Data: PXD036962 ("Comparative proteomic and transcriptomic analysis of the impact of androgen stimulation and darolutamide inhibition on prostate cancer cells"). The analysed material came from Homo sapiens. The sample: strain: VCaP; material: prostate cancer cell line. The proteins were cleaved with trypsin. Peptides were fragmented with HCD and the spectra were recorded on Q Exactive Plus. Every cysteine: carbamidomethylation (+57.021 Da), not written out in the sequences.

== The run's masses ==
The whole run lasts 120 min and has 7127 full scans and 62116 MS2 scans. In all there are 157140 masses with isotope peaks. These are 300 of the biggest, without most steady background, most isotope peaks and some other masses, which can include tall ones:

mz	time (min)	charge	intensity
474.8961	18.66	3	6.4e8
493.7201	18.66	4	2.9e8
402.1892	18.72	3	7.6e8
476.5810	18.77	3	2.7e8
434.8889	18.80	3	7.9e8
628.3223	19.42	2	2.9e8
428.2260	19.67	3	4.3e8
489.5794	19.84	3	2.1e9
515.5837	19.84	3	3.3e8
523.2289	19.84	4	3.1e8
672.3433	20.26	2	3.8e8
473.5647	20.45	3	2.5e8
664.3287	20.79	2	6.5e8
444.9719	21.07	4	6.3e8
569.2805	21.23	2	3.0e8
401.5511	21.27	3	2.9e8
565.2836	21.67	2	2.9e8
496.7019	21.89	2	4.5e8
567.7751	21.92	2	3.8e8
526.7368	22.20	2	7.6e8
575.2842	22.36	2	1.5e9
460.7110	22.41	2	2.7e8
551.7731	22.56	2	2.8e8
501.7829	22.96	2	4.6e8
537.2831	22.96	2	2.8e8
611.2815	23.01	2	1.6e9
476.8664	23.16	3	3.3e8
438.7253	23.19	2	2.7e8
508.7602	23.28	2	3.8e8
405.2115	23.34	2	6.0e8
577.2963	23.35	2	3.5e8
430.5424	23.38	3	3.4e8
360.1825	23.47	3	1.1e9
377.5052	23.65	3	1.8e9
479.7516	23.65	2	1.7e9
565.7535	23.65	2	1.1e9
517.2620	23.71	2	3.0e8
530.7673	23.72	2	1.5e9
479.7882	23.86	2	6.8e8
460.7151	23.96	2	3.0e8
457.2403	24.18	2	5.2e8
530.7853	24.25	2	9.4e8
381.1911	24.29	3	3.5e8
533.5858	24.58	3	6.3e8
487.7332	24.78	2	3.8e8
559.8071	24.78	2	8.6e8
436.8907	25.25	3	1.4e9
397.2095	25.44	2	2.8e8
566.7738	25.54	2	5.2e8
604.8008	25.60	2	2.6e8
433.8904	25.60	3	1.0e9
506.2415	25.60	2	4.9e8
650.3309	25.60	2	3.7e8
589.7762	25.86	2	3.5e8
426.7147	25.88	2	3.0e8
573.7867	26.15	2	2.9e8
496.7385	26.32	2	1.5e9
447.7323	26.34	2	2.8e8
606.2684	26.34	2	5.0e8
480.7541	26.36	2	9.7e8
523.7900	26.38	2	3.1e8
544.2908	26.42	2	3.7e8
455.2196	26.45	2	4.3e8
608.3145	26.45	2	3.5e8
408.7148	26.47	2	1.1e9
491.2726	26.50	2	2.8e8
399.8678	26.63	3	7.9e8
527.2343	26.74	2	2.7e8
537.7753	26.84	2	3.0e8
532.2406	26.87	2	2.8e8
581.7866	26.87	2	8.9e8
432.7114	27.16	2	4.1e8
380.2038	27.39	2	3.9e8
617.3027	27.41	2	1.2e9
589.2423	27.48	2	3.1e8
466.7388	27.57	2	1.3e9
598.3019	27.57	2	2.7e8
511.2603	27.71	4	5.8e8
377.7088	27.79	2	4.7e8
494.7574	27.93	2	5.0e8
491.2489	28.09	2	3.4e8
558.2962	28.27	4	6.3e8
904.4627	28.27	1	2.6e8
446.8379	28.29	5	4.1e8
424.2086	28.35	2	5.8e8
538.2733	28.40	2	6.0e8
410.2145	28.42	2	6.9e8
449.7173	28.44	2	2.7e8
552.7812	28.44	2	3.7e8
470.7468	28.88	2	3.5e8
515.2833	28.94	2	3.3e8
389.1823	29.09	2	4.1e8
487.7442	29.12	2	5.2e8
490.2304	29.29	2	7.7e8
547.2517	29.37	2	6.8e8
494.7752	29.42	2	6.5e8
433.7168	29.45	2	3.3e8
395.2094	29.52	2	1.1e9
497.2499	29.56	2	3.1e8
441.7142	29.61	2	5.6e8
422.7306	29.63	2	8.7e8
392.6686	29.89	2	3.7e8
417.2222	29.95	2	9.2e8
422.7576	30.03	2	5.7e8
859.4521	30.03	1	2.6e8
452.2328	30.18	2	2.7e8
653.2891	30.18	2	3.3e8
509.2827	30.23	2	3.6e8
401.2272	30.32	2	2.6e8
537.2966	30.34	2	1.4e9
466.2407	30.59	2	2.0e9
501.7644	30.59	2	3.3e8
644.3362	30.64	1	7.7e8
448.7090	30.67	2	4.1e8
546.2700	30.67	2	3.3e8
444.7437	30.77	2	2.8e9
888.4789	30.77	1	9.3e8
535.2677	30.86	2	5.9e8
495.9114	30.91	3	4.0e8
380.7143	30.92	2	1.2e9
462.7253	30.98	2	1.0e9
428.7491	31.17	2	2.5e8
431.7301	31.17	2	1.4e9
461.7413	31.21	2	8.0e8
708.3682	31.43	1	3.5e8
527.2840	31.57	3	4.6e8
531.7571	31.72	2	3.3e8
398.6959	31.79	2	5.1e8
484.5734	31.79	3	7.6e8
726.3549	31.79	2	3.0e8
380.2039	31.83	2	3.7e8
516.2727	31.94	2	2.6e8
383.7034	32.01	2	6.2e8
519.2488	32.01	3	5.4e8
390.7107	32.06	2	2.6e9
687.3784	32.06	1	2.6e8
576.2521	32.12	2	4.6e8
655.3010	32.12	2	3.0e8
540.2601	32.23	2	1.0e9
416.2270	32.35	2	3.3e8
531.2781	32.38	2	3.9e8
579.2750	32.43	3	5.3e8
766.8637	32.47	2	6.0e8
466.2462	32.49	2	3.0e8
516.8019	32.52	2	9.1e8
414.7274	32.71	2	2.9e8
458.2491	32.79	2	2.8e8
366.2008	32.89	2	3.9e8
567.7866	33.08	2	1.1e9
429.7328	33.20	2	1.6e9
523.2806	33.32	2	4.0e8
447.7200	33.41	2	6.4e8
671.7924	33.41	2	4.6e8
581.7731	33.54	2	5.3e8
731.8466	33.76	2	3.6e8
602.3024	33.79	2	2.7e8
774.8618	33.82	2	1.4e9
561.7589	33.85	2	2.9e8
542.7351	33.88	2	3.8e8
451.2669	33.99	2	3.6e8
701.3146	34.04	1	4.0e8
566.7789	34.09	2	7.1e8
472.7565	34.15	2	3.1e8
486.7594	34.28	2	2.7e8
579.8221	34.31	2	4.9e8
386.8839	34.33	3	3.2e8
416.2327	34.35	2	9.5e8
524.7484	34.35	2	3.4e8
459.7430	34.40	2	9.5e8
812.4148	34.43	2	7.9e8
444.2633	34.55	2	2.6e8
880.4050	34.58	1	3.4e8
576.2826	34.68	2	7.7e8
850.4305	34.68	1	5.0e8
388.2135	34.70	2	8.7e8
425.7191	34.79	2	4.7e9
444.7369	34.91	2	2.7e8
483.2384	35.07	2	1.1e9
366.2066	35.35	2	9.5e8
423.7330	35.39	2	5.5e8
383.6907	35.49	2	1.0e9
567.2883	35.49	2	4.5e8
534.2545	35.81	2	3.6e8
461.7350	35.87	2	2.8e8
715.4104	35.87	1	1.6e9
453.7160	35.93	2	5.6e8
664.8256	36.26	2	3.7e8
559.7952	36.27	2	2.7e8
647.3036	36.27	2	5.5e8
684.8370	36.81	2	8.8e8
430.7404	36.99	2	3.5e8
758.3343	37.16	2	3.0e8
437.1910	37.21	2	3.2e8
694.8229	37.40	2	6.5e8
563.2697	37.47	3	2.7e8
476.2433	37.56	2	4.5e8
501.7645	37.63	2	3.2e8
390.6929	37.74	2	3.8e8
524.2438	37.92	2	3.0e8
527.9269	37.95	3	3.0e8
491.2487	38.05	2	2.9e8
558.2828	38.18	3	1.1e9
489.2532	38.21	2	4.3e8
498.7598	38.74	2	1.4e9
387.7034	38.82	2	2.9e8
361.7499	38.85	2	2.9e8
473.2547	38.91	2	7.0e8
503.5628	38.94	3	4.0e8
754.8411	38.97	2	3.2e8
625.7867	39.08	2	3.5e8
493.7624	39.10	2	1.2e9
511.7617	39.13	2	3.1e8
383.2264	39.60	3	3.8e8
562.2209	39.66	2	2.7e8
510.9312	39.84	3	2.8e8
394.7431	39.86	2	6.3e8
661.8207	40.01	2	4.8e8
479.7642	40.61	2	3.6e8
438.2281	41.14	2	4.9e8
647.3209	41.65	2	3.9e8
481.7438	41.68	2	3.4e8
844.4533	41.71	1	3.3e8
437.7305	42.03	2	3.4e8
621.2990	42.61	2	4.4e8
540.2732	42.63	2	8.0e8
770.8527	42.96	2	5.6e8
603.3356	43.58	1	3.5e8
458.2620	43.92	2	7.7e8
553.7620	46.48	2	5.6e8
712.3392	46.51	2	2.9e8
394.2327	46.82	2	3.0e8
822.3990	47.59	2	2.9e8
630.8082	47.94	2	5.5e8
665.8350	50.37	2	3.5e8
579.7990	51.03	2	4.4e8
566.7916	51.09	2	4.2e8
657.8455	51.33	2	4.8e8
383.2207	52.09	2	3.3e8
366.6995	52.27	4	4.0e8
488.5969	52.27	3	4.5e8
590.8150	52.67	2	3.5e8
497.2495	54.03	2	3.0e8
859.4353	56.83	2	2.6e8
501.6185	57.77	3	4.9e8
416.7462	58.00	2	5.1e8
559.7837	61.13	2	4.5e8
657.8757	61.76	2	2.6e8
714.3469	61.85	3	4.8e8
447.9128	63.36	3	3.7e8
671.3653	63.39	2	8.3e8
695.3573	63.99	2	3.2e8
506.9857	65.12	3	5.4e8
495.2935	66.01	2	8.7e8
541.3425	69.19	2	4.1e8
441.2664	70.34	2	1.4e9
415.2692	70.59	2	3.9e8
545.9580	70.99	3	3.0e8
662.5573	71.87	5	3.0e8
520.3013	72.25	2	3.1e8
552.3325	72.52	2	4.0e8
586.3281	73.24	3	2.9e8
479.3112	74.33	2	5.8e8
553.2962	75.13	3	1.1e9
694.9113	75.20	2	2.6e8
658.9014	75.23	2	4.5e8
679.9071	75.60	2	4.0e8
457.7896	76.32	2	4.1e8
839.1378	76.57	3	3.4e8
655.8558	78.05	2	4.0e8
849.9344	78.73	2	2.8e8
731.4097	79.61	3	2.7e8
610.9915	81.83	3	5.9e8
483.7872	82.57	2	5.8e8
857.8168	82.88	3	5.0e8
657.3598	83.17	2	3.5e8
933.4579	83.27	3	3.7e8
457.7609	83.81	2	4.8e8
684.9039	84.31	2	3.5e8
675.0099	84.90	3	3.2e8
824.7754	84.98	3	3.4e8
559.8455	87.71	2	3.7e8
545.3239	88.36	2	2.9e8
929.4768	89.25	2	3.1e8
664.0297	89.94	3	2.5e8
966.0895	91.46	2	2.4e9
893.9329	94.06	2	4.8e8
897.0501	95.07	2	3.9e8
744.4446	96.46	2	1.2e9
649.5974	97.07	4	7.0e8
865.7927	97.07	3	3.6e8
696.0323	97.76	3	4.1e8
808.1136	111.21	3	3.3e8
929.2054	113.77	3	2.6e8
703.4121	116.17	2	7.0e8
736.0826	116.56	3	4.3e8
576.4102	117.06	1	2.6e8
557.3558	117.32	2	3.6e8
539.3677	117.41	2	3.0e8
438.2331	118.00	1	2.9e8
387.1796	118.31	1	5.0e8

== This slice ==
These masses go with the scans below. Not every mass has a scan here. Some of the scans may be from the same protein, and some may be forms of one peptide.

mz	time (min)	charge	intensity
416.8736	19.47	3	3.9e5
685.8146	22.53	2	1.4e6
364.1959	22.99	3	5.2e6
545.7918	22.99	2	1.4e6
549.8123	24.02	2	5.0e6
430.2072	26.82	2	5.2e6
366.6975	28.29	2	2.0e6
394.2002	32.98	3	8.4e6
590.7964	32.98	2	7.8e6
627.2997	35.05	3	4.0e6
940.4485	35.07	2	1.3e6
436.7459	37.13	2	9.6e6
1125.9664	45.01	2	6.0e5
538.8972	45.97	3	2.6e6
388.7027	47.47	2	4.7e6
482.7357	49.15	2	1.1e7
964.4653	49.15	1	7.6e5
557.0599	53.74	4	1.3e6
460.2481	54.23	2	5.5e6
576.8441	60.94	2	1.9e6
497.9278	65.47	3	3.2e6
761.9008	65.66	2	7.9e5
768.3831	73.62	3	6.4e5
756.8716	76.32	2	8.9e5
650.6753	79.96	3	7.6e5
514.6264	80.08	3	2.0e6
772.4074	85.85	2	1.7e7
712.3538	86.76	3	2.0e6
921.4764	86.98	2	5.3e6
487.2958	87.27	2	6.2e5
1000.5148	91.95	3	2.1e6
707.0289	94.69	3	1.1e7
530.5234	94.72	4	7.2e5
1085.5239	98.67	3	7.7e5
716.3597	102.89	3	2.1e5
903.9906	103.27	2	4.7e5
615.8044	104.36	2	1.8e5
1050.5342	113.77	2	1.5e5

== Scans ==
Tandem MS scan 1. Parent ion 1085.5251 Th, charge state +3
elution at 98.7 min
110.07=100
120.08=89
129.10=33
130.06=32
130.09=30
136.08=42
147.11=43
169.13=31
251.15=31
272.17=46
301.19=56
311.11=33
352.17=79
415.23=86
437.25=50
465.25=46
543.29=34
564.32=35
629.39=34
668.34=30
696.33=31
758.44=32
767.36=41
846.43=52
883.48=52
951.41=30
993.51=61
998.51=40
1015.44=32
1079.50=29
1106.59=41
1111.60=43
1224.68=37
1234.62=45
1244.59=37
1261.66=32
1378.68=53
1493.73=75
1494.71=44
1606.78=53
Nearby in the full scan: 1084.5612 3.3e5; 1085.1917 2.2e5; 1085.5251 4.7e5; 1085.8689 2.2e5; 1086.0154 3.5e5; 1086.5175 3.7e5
Matched peaks: 110.07 -> immonium H; 120.08 -> immonium F; 129.10 -> y1-H2O; 130.09 -> y1-NH3; 147.11 -> y1; 301.19 -> y3; 415.23 -> y5; 543.29 -> y6; 696.33 -> b7; 767.36 -> b8; 883.48 -> y9; 951.41 -> b18^2; 998.51 -> y10; 1015.44 -> b19^2; 1079.50 -> p-NH3^3; 1111.60 -> y11; 1224.68 -> y12
Peptide matches:
1. LDGVSSHALSDSSTEFMHQIIDQVLQGGPGK selected as M+1 | 80%
2. LDGVSSHALSDSSTEFMHQ(+0.98)IIDQVLQGGPGK | 10%

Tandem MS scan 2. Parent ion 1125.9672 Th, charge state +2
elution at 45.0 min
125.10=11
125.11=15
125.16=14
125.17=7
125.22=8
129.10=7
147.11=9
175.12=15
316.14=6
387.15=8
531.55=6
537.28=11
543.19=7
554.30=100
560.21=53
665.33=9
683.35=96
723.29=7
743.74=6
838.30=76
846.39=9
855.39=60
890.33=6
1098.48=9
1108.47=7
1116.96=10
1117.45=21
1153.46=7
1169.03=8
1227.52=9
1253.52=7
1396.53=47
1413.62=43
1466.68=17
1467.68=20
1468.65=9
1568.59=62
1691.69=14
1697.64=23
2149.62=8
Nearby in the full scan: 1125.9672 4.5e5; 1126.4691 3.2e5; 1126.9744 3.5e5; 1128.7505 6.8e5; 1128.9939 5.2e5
Matched peaks: 175.12 -> y1; 316.14 -> b2; 537.28 -> y5-NH3; 543.19 -> b4-NH3; 554.30 -> y5; 560.21 -> b4; 665.33 -> y6-H2O; 683.35 -> y6; 838.30 -> b6; 855.39 -> y8; 1098.48 -> y10; 1116.96 -> p-H2O^2; 1117.45 -> p-NH3^2; 1153.46 -> b9; 1227.52 -> y11; 1396.53 -> b11; 1413.62 -> y13; 1568.59 -> b13; 1691.69 -> y15; 1697.64 -> b14
Peptide matches:
1. (+27.99)-MREDYDSVEQDGDEPGPQR | 85%
2. something unlisted | 15%

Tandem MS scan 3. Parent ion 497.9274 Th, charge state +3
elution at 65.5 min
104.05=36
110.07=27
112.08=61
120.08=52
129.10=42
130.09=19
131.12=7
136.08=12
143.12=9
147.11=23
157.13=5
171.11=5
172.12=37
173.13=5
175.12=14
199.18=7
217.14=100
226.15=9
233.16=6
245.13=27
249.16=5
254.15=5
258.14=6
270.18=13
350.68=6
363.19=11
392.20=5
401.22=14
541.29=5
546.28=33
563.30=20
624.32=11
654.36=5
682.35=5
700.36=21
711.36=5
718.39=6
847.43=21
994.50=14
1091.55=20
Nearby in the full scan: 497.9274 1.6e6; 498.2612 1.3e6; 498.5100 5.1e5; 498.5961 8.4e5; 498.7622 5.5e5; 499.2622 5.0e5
Matched peaks: 104.05 -> immonium M; 110.07 -> immonium H; 120.08 -> immonium F; 129.10 -> y1-H2O; 130.09 -> y1-NH3; 147.11 -> y1; 217.14 -> a2; 226.15 -> int K(+27.99)P-CO; 245.13 -> b2; 254.15 -> int K(+27.99)P; 258.14 -> y2-H2O; 270.18 -> int IK(+27.99); 350.68 -> y6^2; 363.19 -> y3; 392.20 -> int PFF; 401.22 -> b3; 546.28 -> y9^2; 563.30 -> y5; 624.32 -> y10^2; 682.35 -> y6-H2O; 700.36 -> y6; 847.43 -> y7; 994.50 -> y8; 1091.55 -> y9
Peptide matches:
1. MIK(+27.99)PFFHSLSEK | 85%
2. something unlisted | 15%

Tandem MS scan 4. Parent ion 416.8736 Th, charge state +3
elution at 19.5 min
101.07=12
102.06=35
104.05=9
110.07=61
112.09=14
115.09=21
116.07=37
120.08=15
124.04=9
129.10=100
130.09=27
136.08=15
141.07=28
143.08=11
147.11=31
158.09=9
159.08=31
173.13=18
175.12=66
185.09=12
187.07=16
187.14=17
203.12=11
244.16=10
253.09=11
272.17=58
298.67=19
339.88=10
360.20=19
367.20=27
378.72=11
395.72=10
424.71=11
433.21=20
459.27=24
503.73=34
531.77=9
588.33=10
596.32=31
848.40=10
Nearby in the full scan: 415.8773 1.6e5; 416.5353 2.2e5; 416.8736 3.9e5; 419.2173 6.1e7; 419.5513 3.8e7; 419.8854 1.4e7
Matched peaks: 102.06 -> immonium E; 110.07 -> immonium H; 112.09 -> immonium R-NH3; 158.09 -> y1-NH3; 159.08 -> a2; 175.12 -> y1; 187.07 -> b2; 298.67 -> y5^2; 360.20 -> y3; 367.20 -> y6^2; 424.71 -> y7^2; 459.27 -> y4; 531.77 -> y9^2; 596.32 -> y5; 848.40 -> y7
Peptide matches:
1. GETLN(+0.98)HHVNAR | 99%

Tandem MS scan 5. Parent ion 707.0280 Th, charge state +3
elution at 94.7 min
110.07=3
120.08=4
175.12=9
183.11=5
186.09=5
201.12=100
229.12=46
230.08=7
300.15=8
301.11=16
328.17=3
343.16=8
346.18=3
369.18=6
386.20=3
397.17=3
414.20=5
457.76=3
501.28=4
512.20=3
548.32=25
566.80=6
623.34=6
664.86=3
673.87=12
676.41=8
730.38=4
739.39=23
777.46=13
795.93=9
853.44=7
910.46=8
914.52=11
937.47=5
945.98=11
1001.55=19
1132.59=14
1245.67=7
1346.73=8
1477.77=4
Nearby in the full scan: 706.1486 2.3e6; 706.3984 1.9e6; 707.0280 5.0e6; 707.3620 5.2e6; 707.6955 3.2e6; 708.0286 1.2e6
Matched peaks: 110.07 -> immonium H; 175.12 -> y1; 186.09 -> int AN; 201.12 -> a2; 229.12 -> b2; 230.08 -> int ND; 300.15 -> b3; 301.11 -> int AND; 328.17 -> int IMT-H2O; 343.16 -> int NDI; 346.18 -> int IMT; 386.20 -> a4; 397.17 -> b4-NH3; 414.20 -> b4; 457.76 -> y7^2; 501.28 -> y8^2; 512.20 -> b5-NH3; 548.32 -> y4; 566.80 -> y9^2; 623.34 -> y10^2; 664.86 -> y11-H2O^2; 673.87 -> y11^2; 676.41 -> y5; 730.38 -> y12-H2O^2; 739.39 -> y12^2; 777.46 -> y6; 795.93 -> y13^2; 853.44 -> y14^2; 910.46 -> y15^2; 914.52 -> y7; 937.47 -> y16-NH3^2; 945.98 -> y16^2; 1001.55 -> y8; 1132.59 -> y9; 1245.67 -> y10; 1346.73 -> y11; 1477.77 -> y12
Peptide matches:
1. DLANDIMTLMSHTKPYIR | 99%

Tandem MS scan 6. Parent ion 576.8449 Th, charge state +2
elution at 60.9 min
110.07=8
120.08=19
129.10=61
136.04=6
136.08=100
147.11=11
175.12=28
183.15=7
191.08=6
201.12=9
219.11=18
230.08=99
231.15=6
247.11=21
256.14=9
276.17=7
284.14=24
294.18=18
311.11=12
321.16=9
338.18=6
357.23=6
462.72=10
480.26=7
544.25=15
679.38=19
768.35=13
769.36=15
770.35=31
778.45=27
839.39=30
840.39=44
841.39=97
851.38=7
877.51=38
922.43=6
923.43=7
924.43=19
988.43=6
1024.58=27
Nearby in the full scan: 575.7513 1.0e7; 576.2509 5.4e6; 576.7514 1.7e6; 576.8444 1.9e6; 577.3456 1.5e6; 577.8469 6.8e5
Matched peaks: 120.08 -> immonium F; 136.08 -> immonium Y; 175.12 -> y1; 276.17 -> b2; 357.23 -> b3-H2O; 679.38 -> y5; 778.45 -> y6; 877.51 -> y7; 1024.58 -> y8
Peptide matches:
1. KFVVYEVLR | 99%

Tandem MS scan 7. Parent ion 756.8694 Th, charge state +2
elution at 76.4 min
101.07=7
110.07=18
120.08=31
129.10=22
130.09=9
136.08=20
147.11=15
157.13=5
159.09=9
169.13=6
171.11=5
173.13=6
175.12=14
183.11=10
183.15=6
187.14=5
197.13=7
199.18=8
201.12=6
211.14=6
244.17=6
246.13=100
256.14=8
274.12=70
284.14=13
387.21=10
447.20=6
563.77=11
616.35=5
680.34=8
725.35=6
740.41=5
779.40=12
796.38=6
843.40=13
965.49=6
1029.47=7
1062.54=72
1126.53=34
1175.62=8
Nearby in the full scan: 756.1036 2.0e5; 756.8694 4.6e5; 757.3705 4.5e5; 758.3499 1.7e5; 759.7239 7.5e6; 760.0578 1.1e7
Matched peaks: 136.08 -> immonium Y; 159.09 -> immonium W; 175.12 -> y1; 183.15 -> int IP-CO; 211.14 -> int IP; 246.13 -> a2; 256.14 -> int PW-CO; 274.12 -> b2; 284.14 -> int PW; 387.21 -> b3; 447.20 -> int PWY; 563.77 -> y9^2; 616.35 -> y6-CH4SO; 680.34 -> y6; 779.40 -> y7-CH4SO; 843.40 -> y7; 965.49 -> y8-CH4SO; 1029.47 -> y8; 1062.54 -> y9-CH4SO; 1126.53 -> y9; 1175.62 -> y10-CH4SO
Peptide matches:
1. CIIPWYIM(+15.99)TSGR | 99%

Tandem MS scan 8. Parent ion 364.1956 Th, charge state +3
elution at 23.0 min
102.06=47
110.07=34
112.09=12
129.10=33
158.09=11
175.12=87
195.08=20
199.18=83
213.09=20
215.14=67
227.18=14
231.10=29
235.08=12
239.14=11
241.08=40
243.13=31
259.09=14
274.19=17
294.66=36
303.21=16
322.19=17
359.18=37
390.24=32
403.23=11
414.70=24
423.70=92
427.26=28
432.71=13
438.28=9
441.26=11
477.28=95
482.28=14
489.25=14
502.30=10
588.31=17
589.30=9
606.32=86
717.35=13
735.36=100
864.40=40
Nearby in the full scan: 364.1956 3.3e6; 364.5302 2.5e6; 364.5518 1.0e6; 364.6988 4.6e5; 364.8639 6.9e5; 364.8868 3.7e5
Matched peaks: 102.06 -> immonium E; 112.09 -> immonium R-NH3; 158.09 -> y1-NH3; 175.12 -> y1; 199.18 -> a2; 215.14 -> int LE-CO; 227.18 -> b2; 231.10 -> int EE-CO; 239.14 -> y4^2; 241.08 -> int EE-H2O; 243.13 -> int LE; 259.09 -> int EE; 294.66 -> y5-H2O^2; 303.21 -> y2; 359.18 -> y6-H2O^2; 390.24 -> y3; 423.70 -> y7-H2O^2; 432.71 -> y7^2; 477.28 -> y4; 489.25 -> y8^2; 588.31 -> y5-H2O; 589.30 -> y5-NH3; 606.32 -> y5; 717.35 -> y6-H2O; 735.36 -> y6; 864.40 -> y7
Peptide matches:
1. LLEEESSKR | 99%

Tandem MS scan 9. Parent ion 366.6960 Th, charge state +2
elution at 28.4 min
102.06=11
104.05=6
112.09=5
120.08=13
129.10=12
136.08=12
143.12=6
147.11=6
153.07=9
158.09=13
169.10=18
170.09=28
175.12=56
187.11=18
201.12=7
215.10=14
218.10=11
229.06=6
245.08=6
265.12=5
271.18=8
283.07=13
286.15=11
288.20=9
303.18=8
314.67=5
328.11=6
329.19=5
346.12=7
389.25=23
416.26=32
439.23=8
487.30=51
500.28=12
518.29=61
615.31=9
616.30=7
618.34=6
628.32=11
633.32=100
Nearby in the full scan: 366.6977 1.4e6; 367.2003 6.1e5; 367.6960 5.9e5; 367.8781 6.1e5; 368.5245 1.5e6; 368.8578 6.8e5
Matched peaks: 104.05 -> immonium M; 112.09 -> immonium R-NH3; 158.09 -> y1-NH3; 175.12 -> y1; 218.10 -> a2; 229.06 -> b2-NH3; 271.18 -> y2-NH3; 288.20 -> y2; 416.26 -> y4; 487.30 -> y5
Peptide matches:
1. MNAAGIR | 95%

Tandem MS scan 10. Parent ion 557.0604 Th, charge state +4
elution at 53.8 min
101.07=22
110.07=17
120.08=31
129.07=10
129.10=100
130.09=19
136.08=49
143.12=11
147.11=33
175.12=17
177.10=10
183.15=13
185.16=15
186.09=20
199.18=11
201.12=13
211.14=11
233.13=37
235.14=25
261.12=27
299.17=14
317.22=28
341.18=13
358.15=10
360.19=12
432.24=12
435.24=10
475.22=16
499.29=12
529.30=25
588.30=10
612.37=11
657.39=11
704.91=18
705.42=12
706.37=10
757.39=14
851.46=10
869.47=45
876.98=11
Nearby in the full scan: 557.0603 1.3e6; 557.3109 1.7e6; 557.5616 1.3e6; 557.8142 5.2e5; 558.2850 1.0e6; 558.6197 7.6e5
Matched peaks: 101.07 -> immonium Q; 129.10 -> y1-H2O; 130.09 -> y1-NH3; 136.08 -> immonium Y; 147.11 -> y1; 183.15 -> a2; 186.09 -> int QG; 211.14 -> b2; 233.13 -> int PY-CO; 261.12 -> int PY; 299.17 -> int GQL; 317.22 -> y3; 341.18 -> int KPD; 360.19 -> int PYV; 432.24 -> y4; 435.24 -> y8^2; 475.22 -> int PYVD; 499.29 -> y9^2; 529.30 -> y5; 588.30 -> b5; 612.37 -> y11^2; 657.39 -> y6; 704.91 -> y13^2; 851.46 -> y8-H2O; 869.47 -> y8; 876.98 -> y16^2
Peptide matches:
1. IPYVDTQGQLIKPDKPN(+0.98)GIK | 98%

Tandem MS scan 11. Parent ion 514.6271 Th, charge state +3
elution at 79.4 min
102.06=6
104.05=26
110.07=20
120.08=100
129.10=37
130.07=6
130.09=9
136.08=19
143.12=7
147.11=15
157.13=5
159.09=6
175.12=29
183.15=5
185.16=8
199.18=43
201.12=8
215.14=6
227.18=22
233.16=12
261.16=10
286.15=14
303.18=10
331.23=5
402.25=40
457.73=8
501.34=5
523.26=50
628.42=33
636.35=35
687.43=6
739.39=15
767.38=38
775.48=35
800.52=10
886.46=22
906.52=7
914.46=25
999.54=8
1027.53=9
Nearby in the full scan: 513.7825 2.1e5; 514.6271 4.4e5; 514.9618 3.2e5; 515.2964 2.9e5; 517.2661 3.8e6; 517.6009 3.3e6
Matched peaks: 104.05 -> immonium M; 120.08 -> immonium F; 175.12 -> y1; 199.18 -> int LL-CO; 227.18 -> int LL; 233.16 -> int FL-CO; 261.16 -> int FL; 286.15 -> y2-NH3; 303.18 -> y2; 402.25 -> y3; 457.73 -> b8^2; 523.26 -> b5; 628.42 -> y5; 636.35 -> b6; 739.39 -> a7; 767.38 -> b7; 775.48 -> y6; 886.46 -> a8; 906.52 -> y7; 914.46 -> b8; 1027.53 -> b9
Peptide matches:
1. RPPGDIMFLLVQR | 99%

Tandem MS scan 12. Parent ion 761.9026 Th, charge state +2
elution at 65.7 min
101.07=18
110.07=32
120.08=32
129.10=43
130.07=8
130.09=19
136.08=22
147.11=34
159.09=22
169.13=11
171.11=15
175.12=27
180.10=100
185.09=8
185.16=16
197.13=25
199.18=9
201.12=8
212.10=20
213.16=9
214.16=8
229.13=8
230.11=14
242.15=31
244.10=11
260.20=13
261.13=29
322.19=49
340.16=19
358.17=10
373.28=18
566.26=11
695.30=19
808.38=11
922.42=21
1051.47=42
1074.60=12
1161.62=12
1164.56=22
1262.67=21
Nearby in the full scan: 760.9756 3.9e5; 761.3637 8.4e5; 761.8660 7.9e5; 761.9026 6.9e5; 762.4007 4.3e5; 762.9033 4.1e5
Matched peaks: 129.10 -> y1-H2O; 130.09 -> y1-NH3; 147.11 -> y1; 159.09 -> immonium W; 197.13 -> b2-CH4SO; 260.20 -> y2; 261.13 -> b2; 373.28 -> y3; 1074.60 -> y9; 1161.62 -> y10; 1262.67 -> y11
Peptide matches:
1. LM(+15.99)TSSTNNWVLIK | 99%
Probably mixed in: AGTQIENIEEDFR, charge 2, m/z 761.36; its peaks: 175.12 -> y1; 230.11 -> b3; 322.19 -> y2; 358.17 -> b4; 566.26 -> y4; 695.30 -> y5; 808.38 -> y6; 922.42 -> y7; 1051.47 -> y8; 1164.56 -> y9

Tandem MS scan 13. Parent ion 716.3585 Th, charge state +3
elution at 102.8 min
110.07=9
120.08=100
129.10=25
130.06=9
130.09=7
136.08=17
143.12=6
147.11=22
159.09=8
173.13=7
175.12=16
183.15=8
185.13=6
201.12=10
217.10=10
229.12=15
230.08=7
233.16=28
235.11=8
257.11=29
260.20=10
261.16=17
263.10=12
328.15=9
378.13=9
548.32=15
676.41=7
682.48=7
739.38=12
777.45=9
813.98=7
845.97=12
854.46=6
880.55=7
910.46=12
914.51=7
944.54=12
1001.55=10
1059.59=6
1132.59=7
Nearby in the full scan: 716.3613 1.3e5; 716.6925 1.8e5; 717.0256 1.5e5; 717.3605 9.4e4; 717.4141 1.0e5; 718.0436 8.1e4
Against scan 5, this peptide measures about 27.99 Da heavier. The peaks in common include that scan's y4, y5, y6, y7, y8, y9, y12^2 and y15^2. Shifted by that mass: scan 5's b2 to 257.11, b3 to 328.15.
Matched peaks: 110.07 -> immonium H; 136.08 -> immonium Y; 175.12 -> y1; 229.12 -> a2; 257.11 -> b2; 328.15 -> b3; 548.32 -> y4; 676.41 -> y5; 739.38 -> y12^2; 777.45 -> y6; 910.46 -> y15^2; 914.51 -> y7; 1001.55 -> y8; 1132.59 -> y9
Peptide matches:
1. (+27.99)-DLANDIMTLMSHTKPYIR | 85%
2. something unlisted | 15%

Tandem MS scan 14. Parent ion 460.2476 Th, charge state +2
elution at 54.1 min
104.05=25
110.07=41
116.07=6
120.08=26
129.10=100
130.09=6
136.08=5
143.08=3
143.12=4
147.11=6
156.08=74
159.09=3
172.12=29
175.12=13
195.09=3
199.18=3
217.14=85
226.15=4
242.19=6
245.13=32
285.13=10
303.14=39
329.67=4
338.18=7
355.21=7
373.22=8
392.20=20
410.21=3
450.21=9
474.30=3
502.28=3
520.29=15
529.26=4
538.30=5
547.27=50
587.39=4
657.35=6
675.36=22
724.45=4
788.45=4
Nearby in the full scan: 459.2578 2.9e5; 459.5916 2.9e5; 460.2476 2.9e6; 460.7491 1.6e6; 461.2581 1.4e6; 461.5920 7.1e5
Matched peaks: 104.05 -> immonium M; 110.07 -> immonium H; 120.08 -> immonium F; 156.08 -> y1; 217.14 -> a2; 226.15 -> int KP; 242.19 -> int IK; 245.13 -> b2; 285.13 -> y2-H2O; 303.14 -> y2; 329.67 -> y5-NH3^2; 338.18 -> y5^2; 355.21 -> b3-H2O; 373.22 -> b3; 392.20 -> int PFF; 450.21 -> y3; 520.29 -> int KPFF; 529.26 -> y4-H2O; 547.27 -> y4; 675.36 -> y5; 788.45 -> y6
Peptide matches:
1. MIKPFFH | 99%

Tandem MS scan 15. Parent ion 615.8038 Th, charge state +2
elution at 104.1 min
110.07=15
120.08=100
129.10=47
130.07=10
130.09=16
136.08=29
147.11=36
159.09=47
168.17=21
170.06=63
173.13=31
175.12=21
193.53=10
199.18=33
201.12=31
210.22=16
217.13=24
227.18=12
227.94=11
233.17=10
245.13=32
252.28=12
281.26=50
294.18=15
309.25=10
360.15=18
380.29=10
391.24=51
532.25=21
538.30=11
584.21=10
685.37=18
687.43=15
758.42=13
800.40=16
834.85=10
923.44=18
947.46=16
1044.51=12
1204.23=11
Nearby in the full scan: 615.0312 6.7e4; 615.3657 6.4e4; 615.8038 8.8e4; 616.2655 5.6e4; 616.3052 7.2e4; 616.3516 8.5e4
Matched peaks: 120.08 -> immonium F; 129.10 -> y1-H2O; 130.09 -> y1-NH3; 147.11 -> y1; 159.09 -> immonium W; 294.18 -> y2; 360.15 -> int PFD; 391.24 -> y3; 538.30 -> y4; 685.37 -> y5; 800.40 -> y6; 947.46 -> y7; 1044.51 -> y8
Peptide matches:
1. WPFDFFPFK | 99%

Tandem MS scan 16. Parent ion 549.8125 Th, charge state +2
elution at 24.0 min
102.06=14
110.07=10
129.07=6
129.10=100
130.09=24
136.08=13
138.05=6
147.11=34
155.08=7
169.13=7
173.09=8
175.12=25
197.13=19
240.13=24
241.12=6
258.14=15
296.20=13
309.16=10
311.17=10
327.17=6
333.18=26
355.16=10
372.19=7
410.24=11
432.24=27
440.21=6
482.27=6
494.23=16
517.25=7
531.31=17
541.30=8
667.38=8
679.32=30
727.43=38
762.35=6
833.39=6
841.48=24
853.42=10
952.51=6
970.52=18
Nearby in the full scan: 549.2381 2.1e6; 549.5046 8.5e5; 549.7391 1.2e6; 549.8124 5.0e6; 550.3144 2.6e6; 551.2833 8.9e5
Matched peaks: 102.06 -> immonium E; 129.10 -> y1-H2O; 130.09 -> y1-NH3; 147.11 -> y1; 169.13 -> int PV-CO; 197.13 -> int PV; 240.13 -> b2-H2O; 241.12 -> b2-NH3; 258.14 -> b2; 296.20 -> int PVV; 311.17 -> int NPV; 333.18 -> y3; 355.16 -> b3-NH3; 372.19 -> b3; 410.24 -> int NPVV; 432.24 -> y4; 440.21 -> int ENPV; 531.31 -> y5; 541.30 -> p-NH3^2; 667.38 -> b6; 727.43 -> y7; 841.48 -> y8; 952.51 -> b9; 970.52 -> y9
Peptide matches:
1. KENPVVVGEK | 99%

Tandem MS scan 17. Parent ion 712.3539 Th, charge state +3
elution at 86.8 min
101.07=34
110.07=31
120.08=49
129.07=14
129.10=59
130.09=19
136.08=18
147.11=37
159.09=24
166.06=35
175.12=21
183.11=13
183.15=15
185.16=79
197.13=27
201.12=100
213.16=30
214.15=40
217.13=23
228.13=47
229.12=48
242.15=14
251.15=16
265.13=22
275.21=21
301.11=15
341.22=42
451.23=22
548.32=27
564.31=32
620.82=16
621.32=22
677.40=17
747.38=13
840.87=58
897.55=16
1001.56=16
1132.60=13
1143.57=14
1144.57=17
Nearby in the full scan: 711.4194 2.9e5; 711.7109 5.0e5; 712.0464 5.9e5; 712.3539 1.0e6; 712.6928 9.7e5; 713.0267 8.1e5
Compared with scan 5, the neutral mass is about 15.98 Da heavier. Recurring here: that scan's b2, y1, y4, y8 and y9. Moved by the same mass, divided by the ion's charge: scan 5's y12^2 to 747.38.
Matched peaks: 110.07 -> immonium H; 136.08 -> immonium Y; 175.12 -> y1; 201.12 -> a2; 229.12 -> b2; 301.11 -> int AND; 548.32 -> y4; 747.38 -> y12^2; 1001.56 -> y8; 1132.60 -> y9
Peptide matches:
1. DLANDIM(+15.99)TLMSHTKPYIR | 85%
2. DLANDIMTLM(+15.99)SHTKPYIR | 5%

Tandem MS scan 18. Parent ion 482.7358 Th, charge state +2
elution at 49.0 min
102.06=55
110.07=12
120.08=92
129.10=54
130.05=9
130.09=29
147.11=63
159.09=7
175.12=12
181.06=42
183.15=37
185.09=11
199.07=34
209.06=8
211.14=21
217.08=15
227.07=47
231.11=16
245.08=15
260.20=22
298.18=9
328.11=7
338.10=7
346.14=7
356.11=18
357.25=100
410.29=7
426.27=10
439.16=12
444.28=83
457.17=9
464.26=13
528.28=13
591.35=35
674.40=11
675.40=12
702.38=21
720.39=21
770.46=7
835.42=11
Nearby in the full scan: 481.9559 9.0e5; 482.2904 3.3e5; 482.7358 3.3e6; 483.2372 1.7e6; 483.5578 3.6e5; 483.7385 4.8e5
Matched peaks: 102.06 -> a1; 120.08 -> immonium F; 129.10 -> y1-H2O; 130.09 -> y1-NH3; 147.11 -> y1; 183.15 -> int PL-CO; 185.09 -> int SP; 211.14 -> int PL; 217.08 -> a2; 227.07 -> b2-H2O; 245.08 -> b2; 260.20 -> y2; 298.18 -> int SPL; 356.11 -> b3-H2O; 357.25 -> y3; 426.27 -> y4-H2O; 444.28 -> y4; 591.35 -> y5; 702.38 -> y6-H2O; 720.39 -> y6; 835.42 -> y7
Peptide matches:
1. EDEFSPLK | 99%

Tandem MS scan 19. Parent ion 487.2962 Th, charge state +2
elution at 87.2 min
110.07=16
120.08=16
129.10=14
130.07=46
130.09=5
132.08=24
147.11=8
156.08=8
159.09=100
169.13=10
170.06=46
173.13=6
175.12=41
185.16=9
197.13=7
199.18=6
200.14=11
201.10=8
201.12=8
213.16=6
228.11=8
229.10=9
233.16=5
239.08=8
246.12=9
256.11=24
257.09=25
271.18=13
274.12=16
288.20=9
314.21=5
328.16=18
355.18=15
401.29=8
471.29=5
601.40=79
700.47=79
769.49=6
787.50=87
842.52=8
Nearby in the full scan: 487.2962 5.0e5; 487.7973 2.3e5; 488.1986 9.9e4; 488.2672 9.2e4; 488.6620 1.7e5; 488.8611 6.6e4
Matched peaks: 159.09 -> immonium W; 173.13 -> int IS-CO; 175.12 -> y1; 185.16 -> int VI-CO; 201.12 -> int IS; 213.16 -> int VI; 246.12 -> a2; 256.11 -> b2-H2O; 271.18 -> y2-NH3; 274.12 -> b2; 288.20 -> y2; 314.21 -> int ISL; 355.18 -> b3-H2O; 401.29 -> y3; 471.29 -> y4-NH3; 601.40 -> y5; 700.47 -> y6; 769.49 -> y7-H2O; 787.50 -> y7
Peptide matches:
1. WSVISLLR | 99%

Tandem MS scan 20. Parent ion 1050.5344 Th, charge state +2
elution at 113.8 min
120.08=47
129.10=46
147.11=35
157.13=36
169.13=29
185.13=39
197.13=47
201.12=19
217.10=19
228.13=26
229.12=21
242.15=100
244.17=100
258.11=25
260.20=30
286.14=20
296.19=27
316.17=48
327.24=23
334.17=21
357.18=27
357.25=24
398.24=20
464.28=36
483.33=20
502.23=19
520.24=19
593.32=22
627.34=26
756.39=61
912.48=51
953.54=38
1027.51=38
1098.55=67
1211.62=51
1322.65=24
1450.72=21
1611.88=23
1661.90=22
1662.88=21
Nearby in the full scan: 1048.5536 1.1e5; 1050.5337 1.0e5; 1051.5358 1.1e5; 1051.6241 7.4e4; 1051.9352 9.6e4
Matched peaks: 120.08 -> immonium F; 129.10 -> y1-H2O; 147.11 -> y1; 157.13 -> int IA-CO; 185.13 -> int IA; 201.12 -> int DL-CO; 217.10 -> b2-H2O; 229.12 -> int DL; 242.15 -> int LQ; 260.20 -> y2; 286.14 -> int VAD; 316.17 -> b3-H2O; 334.17 -> b3; 357.18 -> int DLQ; 464.28 -> y4; 502.23 -> b5-H2O; 520.24 -> b5; 593.32 -> y5; 756.39 -> y6; 912.48 -> y8; 1027.51 -> y9; 1098.55 -> y10; 1211.62 -> y11; 1322.65 -> y12-NH3; 1450.72 -> y13-NH3
Peptide matches:
1. FSVADLQQIADGVYEGFLK | 99%

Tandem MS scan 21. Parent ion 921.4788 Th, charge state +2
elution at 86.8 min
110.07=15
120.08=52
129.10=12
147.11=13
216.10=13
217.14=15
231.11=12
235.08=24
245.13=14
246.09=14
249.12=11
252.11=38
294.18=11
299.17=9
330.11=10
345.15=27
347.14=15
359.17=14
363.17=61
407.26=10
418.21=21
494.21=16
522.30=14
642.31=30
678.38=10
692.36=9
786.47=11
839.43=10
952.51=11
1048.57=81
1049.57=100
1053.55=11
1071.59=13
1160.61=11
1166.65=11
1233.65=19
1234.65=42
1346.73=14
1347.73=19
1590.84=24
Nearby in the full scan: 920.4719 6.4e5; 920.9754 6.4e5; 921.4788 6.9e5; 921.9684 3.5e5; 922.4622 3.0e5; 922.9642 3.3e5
Matched peaks: 110.07 -> immonium H; 120.08 -> immonium F; 235.08 -> b2-NH3; 252.11 -> b2; 299.17 -> int QGL; 786.47 -> y7; 1071.59 -> y10; 1346.73 -> y12; 1347.73 -> y12 iso1; 1590.84 -> y14
Peptide matches:
1. NHPFFQGLDWVALAAR | 90%

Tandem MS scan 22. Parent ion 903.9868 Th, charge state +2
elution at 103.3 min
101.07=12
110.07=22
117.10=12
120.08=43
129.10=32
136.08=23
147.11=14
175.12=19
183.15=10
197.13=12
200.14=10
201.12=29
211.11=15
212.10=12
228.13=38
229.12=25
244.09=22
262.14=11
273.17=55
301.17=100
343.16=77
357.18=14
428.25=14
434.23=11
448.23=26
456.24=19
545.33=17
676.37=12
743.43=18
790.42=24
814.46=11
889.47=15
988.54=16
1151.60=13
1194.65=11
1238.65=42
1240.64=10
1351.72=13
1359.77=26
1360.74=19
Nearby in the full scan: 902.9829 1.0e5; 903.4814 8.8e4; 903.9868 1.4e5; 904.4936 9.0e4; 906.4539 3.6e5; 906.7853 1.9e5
Matched peaks: 101.07 -> immonium Q; 129.10 -> y1-H2O; 136.08 -> immonium Y; 147.11 -> y1; 200.14 -> a2; 211.11 -> b2-NH3; 228.13 -> b2; 262.14 -> y2; 343.16 -> b3; 357.18 -> int QDL; 428.25 -> a4; 456.24 -> b4; 545.33 -> y5; 676.37 -> y6; 790.42 -> y7; 889.47 -> y8; 988.54 -> y9; 1151.60 -> y10; 1238.65 -> y11; 1351.72 -> y12
Peptide matches:
1. VQDLISYVVNMGLIDK | 99%

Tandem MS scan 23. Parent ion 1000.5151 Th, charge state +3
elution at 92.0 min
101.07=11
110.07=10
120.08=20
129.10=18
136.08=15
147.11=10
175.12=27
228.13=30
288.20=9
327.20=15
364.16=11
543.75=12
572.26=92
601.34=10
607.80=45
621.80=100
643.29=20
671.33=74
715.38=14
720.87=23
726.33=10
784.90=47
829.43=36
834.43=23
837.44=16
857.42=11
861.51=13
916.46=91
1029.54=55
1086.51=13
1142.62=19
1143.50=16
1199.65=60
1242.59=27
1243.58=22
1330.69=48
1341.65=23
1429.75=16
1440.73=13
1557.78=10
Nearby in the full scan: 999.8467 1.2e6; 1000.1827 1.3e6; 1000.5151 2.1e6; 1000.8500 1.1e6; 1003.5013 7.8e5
Matched peaks: -
Peptide matches: unknown

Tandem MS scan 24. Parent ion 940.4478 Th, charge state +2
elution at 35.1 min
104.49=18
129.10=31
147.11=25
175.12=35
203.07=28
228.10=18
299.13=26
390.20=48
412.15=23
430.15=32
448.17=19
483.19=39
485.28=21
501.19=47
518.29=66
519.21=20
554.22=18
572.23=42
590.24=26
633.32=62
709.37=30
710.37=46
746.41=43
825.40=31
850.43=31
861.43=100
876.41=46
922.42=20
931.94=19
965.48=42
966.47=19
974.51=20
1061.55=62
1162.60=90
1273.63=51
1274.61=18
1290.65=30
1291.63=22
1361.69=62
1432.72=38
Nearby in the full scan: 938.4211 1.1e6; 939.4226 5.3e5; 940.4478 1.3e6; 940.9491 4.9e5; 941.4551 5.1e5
Matched peaks: 129.10 -> y1-H2O; 147.11 -> y1; 203.07 -> b2; 390.20 -> y3; 430.15 -> b5-H2O; 448.17 -> b5; 501.19 -> b6-H2O; 518.29 -> y4; 519.21 -> b6; 572.23 -> b7-H2O; 590.24 -> b7; 633.32 -> y5; 746.41 -> y6; 861.43 -> y7; 931.94 -> p-NH3^2; 974.51 -> y8; 1061.55 -> y9; 1162.60 -> y10; 1273.63 -> y11-NH3; 1290.65 -> y11; 1361.69 -> y12; 1432.72 -> y13
Peptide matches:
1. SDSGTAAQTSLDIDKNEK | 99%

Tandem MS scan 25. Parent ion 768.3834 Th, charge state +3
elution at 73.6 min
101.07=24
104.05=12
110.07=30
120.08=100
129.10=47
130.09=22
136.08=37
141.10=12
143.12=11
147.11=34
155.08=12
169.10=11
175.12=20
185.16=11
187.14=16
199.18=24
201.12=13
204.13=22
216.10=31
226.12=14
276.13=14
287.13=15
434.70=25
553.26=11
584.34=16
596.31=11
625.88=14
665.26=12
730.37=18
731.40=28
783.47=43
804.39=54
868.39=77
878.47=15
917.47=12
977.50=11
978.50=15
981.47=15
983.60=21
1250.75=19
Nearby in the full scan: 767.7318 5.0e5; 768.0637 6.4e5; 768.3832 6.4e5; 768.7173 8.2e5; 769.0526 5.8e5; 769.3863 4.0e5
Matched peaks: 101.07 -> immonium Q; 104.05 -> immonium M; 120.08 -> immonium F; 129.10 -> y1-H2O; 130.09 -> y1-NH3; 141.10 -> int PA-CO; 147.11 -> y1; 169.10 -> int PA; 204.13 -> y2; 276.13 -> int FQ; 434.70 -> y8^2; 553.26 -> y5; 584.34 -> b5; 596.31 -> b10^2; 665.26 -> int PAM(+15.99)SFD; 731.40 -> b6; 804.39 -> y8-CH4SO; 868.39 -> y8; 878.47 -> b7; 917.47 -> y9-CH4SO; 981.47 -> y9
Peptide matches:
1. KENVIFFQQGMLPAM(+15.99)SFDGK | 90%

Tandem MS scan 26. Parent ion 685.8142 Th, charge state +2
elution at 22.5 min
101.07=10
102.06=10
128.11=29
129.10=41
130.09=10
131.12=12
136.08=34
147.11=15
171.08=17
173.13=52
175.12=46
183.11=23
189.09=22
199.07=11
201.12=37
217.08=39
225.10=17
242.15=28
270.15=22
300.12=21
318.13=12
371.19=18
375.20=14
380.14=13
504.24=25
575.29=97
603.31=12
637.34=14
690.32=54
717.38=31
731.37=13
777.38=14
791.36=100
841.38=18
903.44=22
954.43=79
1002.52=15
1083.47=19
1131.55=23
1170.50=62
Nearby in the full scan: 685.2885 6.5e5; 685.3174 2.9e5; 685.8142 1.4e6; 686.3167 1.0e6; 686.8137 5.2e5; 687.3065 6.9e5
Matched peaks: 101.07 -> immonium Q; 102.06 -> immonium E; 136.08 -> immonium Y; 171.08 -> int TS-H2O; 173.13 -> a2; 175.12 -> y1; 183.11 -> b2-H2O; 189.09 -> int TS; 201.12 -> b2; 270.15 -> b3-H2O; 300.12 -> int TSE-H2O; 318.13 -> int TSE; 380.14 -> int SEY; 575.29 -> y5; 690.32 -> y6; 791.36 -> y7; 954.43 -> y8; 1083.47 -> y9; 1170.50 -> y10
Peptide matches:
1. VTSEYTDGSQQR | 99%
Probably mixed in: ESM(+15.99)QM(+15.99)QVEAER, charge 2, m/z 685.29; its peaks: 217.08 -> b2; 375.20 -> y3; 504.24 -> y4; 603.31 -> y5; 731.37 -> y6

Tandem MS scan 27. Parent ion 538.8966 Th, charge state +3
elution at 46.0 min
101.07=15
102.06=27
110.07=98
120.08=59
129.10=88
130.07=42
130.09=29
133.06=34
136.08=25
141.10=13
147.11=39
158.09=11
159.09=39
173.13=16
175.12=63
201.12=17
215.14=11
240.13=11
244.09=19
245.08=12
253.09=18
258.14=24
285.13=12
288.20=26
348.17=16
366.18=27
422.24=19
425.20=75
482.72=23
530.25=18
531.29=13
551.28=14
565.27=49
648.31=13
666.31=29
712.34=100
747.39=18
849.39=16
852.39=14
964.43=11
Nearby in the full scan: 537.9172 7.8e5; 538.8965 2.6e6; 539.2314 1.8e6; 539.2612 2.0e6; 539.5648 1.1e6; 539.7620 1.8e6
Matched peaks: 101.07 -> immonium Q; 102.06 -> immonium E; 120.08 -> immonium F; 129.10 -> y1-H2O; 130.09 -> y1-NH3; 147.11 -> y1; 159.09 -> immonium W; 244.09 -> b2; 258.14 -> y2-NH3; 422.24 -> y3; 551.28 -> y4; 666.31 -> y5; 852.39 -> y6
Peptide matches:
1. DQM(+15.99)DKEWDEFQK | 99%

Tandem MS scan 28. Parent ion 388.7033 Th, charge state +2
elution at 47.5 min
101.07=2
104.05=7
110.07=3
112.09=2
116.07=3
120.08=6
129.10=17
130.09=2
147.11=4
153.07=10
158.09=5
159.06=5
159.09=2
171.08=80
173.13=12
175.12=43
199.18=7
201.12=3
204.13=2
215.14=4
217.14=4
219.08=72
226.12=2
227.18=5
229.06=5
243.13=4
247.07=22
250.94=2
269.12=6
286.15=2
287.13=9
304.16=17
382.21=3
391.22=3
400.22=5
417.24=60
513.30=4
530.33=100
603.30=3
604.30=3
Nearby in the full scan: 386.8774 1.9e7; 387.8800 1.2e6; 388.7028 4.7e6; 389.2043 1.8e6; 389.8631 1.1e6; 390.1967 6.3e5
Matched peaks: 104.05 -> immonium M; 129.10 -> y1-H2O; 130.09 -> y1-NH3; 147.11 -> y1; 219.08 -> a2; 229.06 -> b2-H2O; 247.07 -> b2; 513.30 -> y5-NH3; 530.33 -> y5
Peptide matches:
1. DMASKPK | 40%
2. something unlisted | 60%

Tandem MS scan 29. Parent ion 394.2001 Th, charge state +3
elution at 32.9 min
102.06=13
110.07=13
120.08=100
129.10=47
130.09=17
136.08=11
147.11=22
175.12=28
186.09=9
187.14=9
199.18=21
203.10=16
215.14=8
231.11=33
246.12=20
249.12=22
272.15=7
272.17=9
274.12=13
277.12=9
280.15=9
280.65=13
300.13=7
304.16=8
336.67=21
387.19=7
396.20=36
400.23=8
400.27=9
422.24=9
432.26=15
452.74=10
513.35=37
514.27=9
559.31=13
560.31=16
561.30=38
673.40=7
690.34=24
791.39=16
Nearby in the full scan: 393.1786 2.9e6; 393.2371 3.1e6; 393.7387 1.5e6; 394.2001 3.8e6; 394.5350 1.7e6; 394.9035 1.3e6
Matched peaks: 102.06 -> a1; 120.08 -> immonium F; 175.12 -> y1; 187.14 -> int LT-CO; 215.14 -> int LT; 249.12 -> a2; 272.15 -> y4-H2O^2; 277.12 -> b2; 304.16 -> y2; 336.67 -> y5-H2O^2; 387.19 -> y6-H2O^2; 396.20 -> y6^2; 432.26 -> y3; 452.74 -> y7^2; 561.30 -> y4; 690.34 -> y5; 791.39 -> y6
Peptide matches:
1. EFLTEEKER | 99%

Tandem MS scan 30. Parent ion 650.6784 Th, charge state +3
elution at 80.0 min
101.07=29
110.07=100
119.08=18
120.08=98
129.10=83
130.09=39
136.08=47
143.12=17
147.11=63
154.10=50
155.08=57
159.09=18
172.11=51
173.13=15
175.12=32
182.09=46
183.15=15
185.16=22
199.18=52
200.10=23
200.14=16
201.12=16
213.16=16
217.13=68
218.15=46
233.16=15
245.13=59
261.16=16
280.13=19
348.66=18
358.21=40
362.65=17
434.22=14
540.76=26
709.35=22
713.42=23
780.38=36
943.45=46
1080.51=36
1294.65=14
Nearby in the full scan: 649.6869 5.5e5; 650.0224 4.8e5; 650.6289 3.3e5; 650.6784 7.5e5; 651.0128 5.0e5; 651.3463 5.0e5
Matched peaks: 101.07 -> a1; 110.07 -> immonium H; 120.08 -> immonium F; 129.10 -> y1-H2O; 130.09 -> y1-NH3; 136.08 -> immonium Y; 147.11 -> y1; 172.11 -> a2; 182.09 -> b2-H2O; 185.16 -> int LV-CO; 200.10 -> b2; 200.14 -> y2-H2O; 201.12 -> y2-NH3; 213.16 -> int LV; 217.13 -> int PF-CO; 218.15 -> y2; 233.16 -> int FL-CO; 245.13 -> int PF; 261.16 -> int FL; 280.13 -> b3-NH3; 358.21 -> int PFL; 434.22 -> y4; 540.76 -> y9^2; 709.35 -> y6; 780.38 -> y7; 943.45 -> y8; 1080.51 -> y9; 1294.65 -> y11
Peptide matches:
1. QAPFLVTLHYAFQTDAK | 99%

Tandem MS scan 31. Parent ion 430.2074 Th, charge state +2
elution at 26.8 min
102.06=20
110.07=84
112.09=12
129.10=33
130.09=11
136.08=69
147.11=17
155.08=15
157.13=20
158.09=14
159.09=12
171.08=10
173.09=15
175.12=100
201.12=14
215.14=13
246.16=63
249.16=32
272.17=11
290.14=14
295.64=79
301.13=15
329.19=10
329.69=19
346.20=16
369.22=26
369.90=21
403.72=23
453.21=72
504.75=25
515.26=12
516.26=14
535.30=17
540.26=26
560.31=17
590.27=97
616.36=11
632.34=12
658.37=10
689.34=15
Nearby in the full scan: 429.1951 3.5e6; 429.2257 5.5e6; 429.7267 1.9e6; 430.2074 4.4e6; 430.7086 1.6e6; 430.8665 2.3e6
Matched peaks: 110.07 -> immonium H; 112.09 -> immonium R-NH3; 136.08 -> immonium Y; 158.09 -> y1-NH3; 171.08 -> b2; 175.12 -> y1; 290.14 -> y2; 295.64 -> y4^2; 301.13 -> int HY; 453.21 -> y3; 590.27 -> y4; 689.34 -> y5
Peptide matches:
1. (+27.99)-AAVHYDR | 85%
2. something unlisted | 15%

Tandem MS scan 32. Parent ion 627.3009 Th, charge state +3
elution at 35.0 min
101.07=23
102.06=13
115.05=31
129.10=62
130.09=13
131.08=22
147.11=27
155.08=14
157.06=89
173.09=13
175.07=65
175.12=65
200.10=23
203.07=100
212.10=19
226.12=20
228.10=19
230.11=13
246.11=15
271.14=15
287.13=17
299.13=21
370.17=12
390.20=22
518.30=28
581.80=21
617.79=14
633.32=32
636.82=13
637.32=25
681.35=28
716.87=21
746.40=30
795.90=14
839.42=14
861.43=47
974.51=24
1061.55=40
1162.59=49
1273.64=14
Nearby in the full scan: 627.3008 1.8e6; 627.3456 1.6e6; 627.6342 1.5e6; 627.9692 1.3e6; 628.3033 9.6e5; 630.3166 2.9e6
Same neutral mass as scan 24, at another charge and at about the same time. Shared peaks include scan 24's y3, y4, y5, y6, y7, y8, y9 and y10.
Matched peaks: 101.07 -> immonium Q; 102.06 -> immonium E; 129.10 -> y1-H2O; 130.09 -> y1-NH3; 147.11 -> y1; 155.08 -> int TA-H2O; 173.09 -> int TA; 175.07 -> a2; 200.10 -> int AQ; 203.07 -> b2; 212.10 -> int QT-H2O; 228.10 -> int SGT-H2O; 230.11 -> int QT; 246.11 -> int SGT; 271.14 -> int AAQ; 390.20 -> y3; 518.30 -> y4; 581.80 -> y10^2; 633.32 -> y5; 636.82 -> y11-H2O^2; 637.32 -> y11-NH3^2; 681.35 -> y12^2; 716.87 -> y13^2; 746.40 -> y6; 795.90 -> y15^2; 839.42 -> y16^2; 861.43 -> y7; 974.51 -> y8; 1061.55 -> y9; 1162.59 -> y10; 1273.64 -> y11-NH3
Peptide matches:
1. SDSGTAAQTSLDIDKNEK | 99%

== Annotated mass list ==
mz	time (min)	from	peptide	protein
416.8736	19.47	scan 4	GETLN(+0.98)HHVNAR	RDH13
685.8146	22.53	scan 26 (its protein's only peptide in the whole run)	VTSEYTDGSQQR	MTUS1 (rests on one peptide)
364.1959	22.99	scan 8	LLEEESSKR	SWAP70
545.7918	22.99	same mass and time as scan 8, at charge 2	LLEEESSKR	SWAP70
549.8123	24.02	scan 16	KENPVVVGEK	ZFAND6
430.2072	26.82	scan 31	(+27.99)-AAVHYDR	ALYREF
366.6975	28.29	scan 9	MNAAGIR	STIM2
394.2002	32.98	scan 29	EFLTEEKER	RPS6KA4
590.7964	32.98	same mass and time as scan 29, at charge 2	EFLTEEKER	RPS6KA4
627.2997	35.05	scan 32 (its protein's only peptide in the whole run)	SDSGTAAQTSLDIDKNEK	UIMC1 (rests on one peptide)
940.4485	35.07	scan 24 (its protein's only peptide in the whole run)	SDSGTAAQTSLDIDKNEK	UIMC1 (rests on one peptide)
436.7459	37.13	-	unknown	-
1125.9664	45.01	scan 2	(+27.99)-MREDYDSVEQDGDEPGPQR	RBM8A
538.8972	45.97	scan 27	DQM(+15.99)DKEWDEFQK	ZNF830
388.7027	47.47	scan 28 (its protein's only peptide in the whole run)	DMASKPK (only a guess)	COCH, if the peptide is right (rests on one peptide)
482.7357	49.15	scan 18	EDEFSPLK	UAP1
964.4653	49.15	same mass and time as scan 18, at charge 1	EDEFSPLK	UAP1
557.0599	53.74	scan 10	IPYVDTQGQLIKPDKPN(+0.98)GIK	UAP1
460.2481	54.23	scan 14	MIKPFFH	TXN
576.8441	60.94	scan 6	KFVVYEVLR	UAP1
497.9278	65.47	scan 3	MIK(+27.99)PFFHSLSEK	TXN
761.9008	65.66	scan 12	LM(+15.99)TSSTNNWVLIK	AP3D1
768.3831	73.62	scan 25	KENVIFFQQGMLPAM(+15.99)SFDGK	UAP1
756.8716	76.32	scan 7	CIIPWYIM(+15.99)TSGR	UAP1
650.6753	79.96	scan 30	QAPFLVTLHYAFQTDAK	RPS6KA4
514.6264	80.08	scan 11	RPPGDIMFLLVQR	USP39
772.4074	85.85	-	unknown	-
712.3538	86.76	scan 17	DLANDIM(+15.99)TLMSHTKPYIR (site uncertain)	AP3D1
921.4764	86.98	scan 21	NHPFFQGLDWVALAAR	RPS6KA4
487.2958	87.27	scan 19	WSVISLLR	TCTN3 (or a close relative)
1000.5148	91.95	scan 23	unknown	-
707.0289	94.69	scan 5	DLANDIMTLMSHTKPYIR	AP3D1
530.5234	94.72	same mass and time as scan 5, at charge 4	DLANDIMTLMSHTKPYIR	AP3D1
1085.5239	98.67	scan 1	LDGVSSHALSDSSTEFMHQIIDQVLQGGPGK selected as M+1 (uncertain)	CLMN
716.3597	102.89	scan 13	(+27.99)-DLANDIMTLMSHTKPYIR	AP3D1
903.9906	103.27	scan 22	VQDLISYVVNMGLIDK	SCAPER
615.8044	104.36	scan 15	WPFDFFPFK	TCTN3
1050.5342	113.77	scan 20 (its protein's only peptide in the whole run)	FSVADLQQIADGVYEGFLK	PLEKHM1 (rests on one peptide)

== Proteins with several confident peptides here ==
- Scans 3 and 14: 2 peptides of Thioredoxin (TXN, P10599). These scans cover residues 37-48 of its 105 residues.
- Scans 5, 12, 13 and 17: 2 peptides of AP-3 complex subunit delta-1 (AP3D1, O14617). These scans cover residues 146-163 and 228-240 of its 1153 residues.
- Scans 6, 7, 10, 18 and 25: 5 peptides of UDP-N-acetylhexosamine pyrophosphorylase (UAP1, Q16222). These scans cover residues 158-169, 188-207, 358-377 and 391-407 of its 522 residues.
- Scans 15 and 19: 2 peptides of Tectonic-3 (TCTN3, Q6NUS6). These scans cover residues 221-228 and 566-574 of its 607 residues. 1 of the peptides could also come from a close relative.
- Scans 21, 29 and 30: 3 peptides of Ribosomal protein S6 kinase alpha-4 (RPS6KA4, O75676). These scans cover residues 94-110, 185-193 and 297-312 of its 772 residues.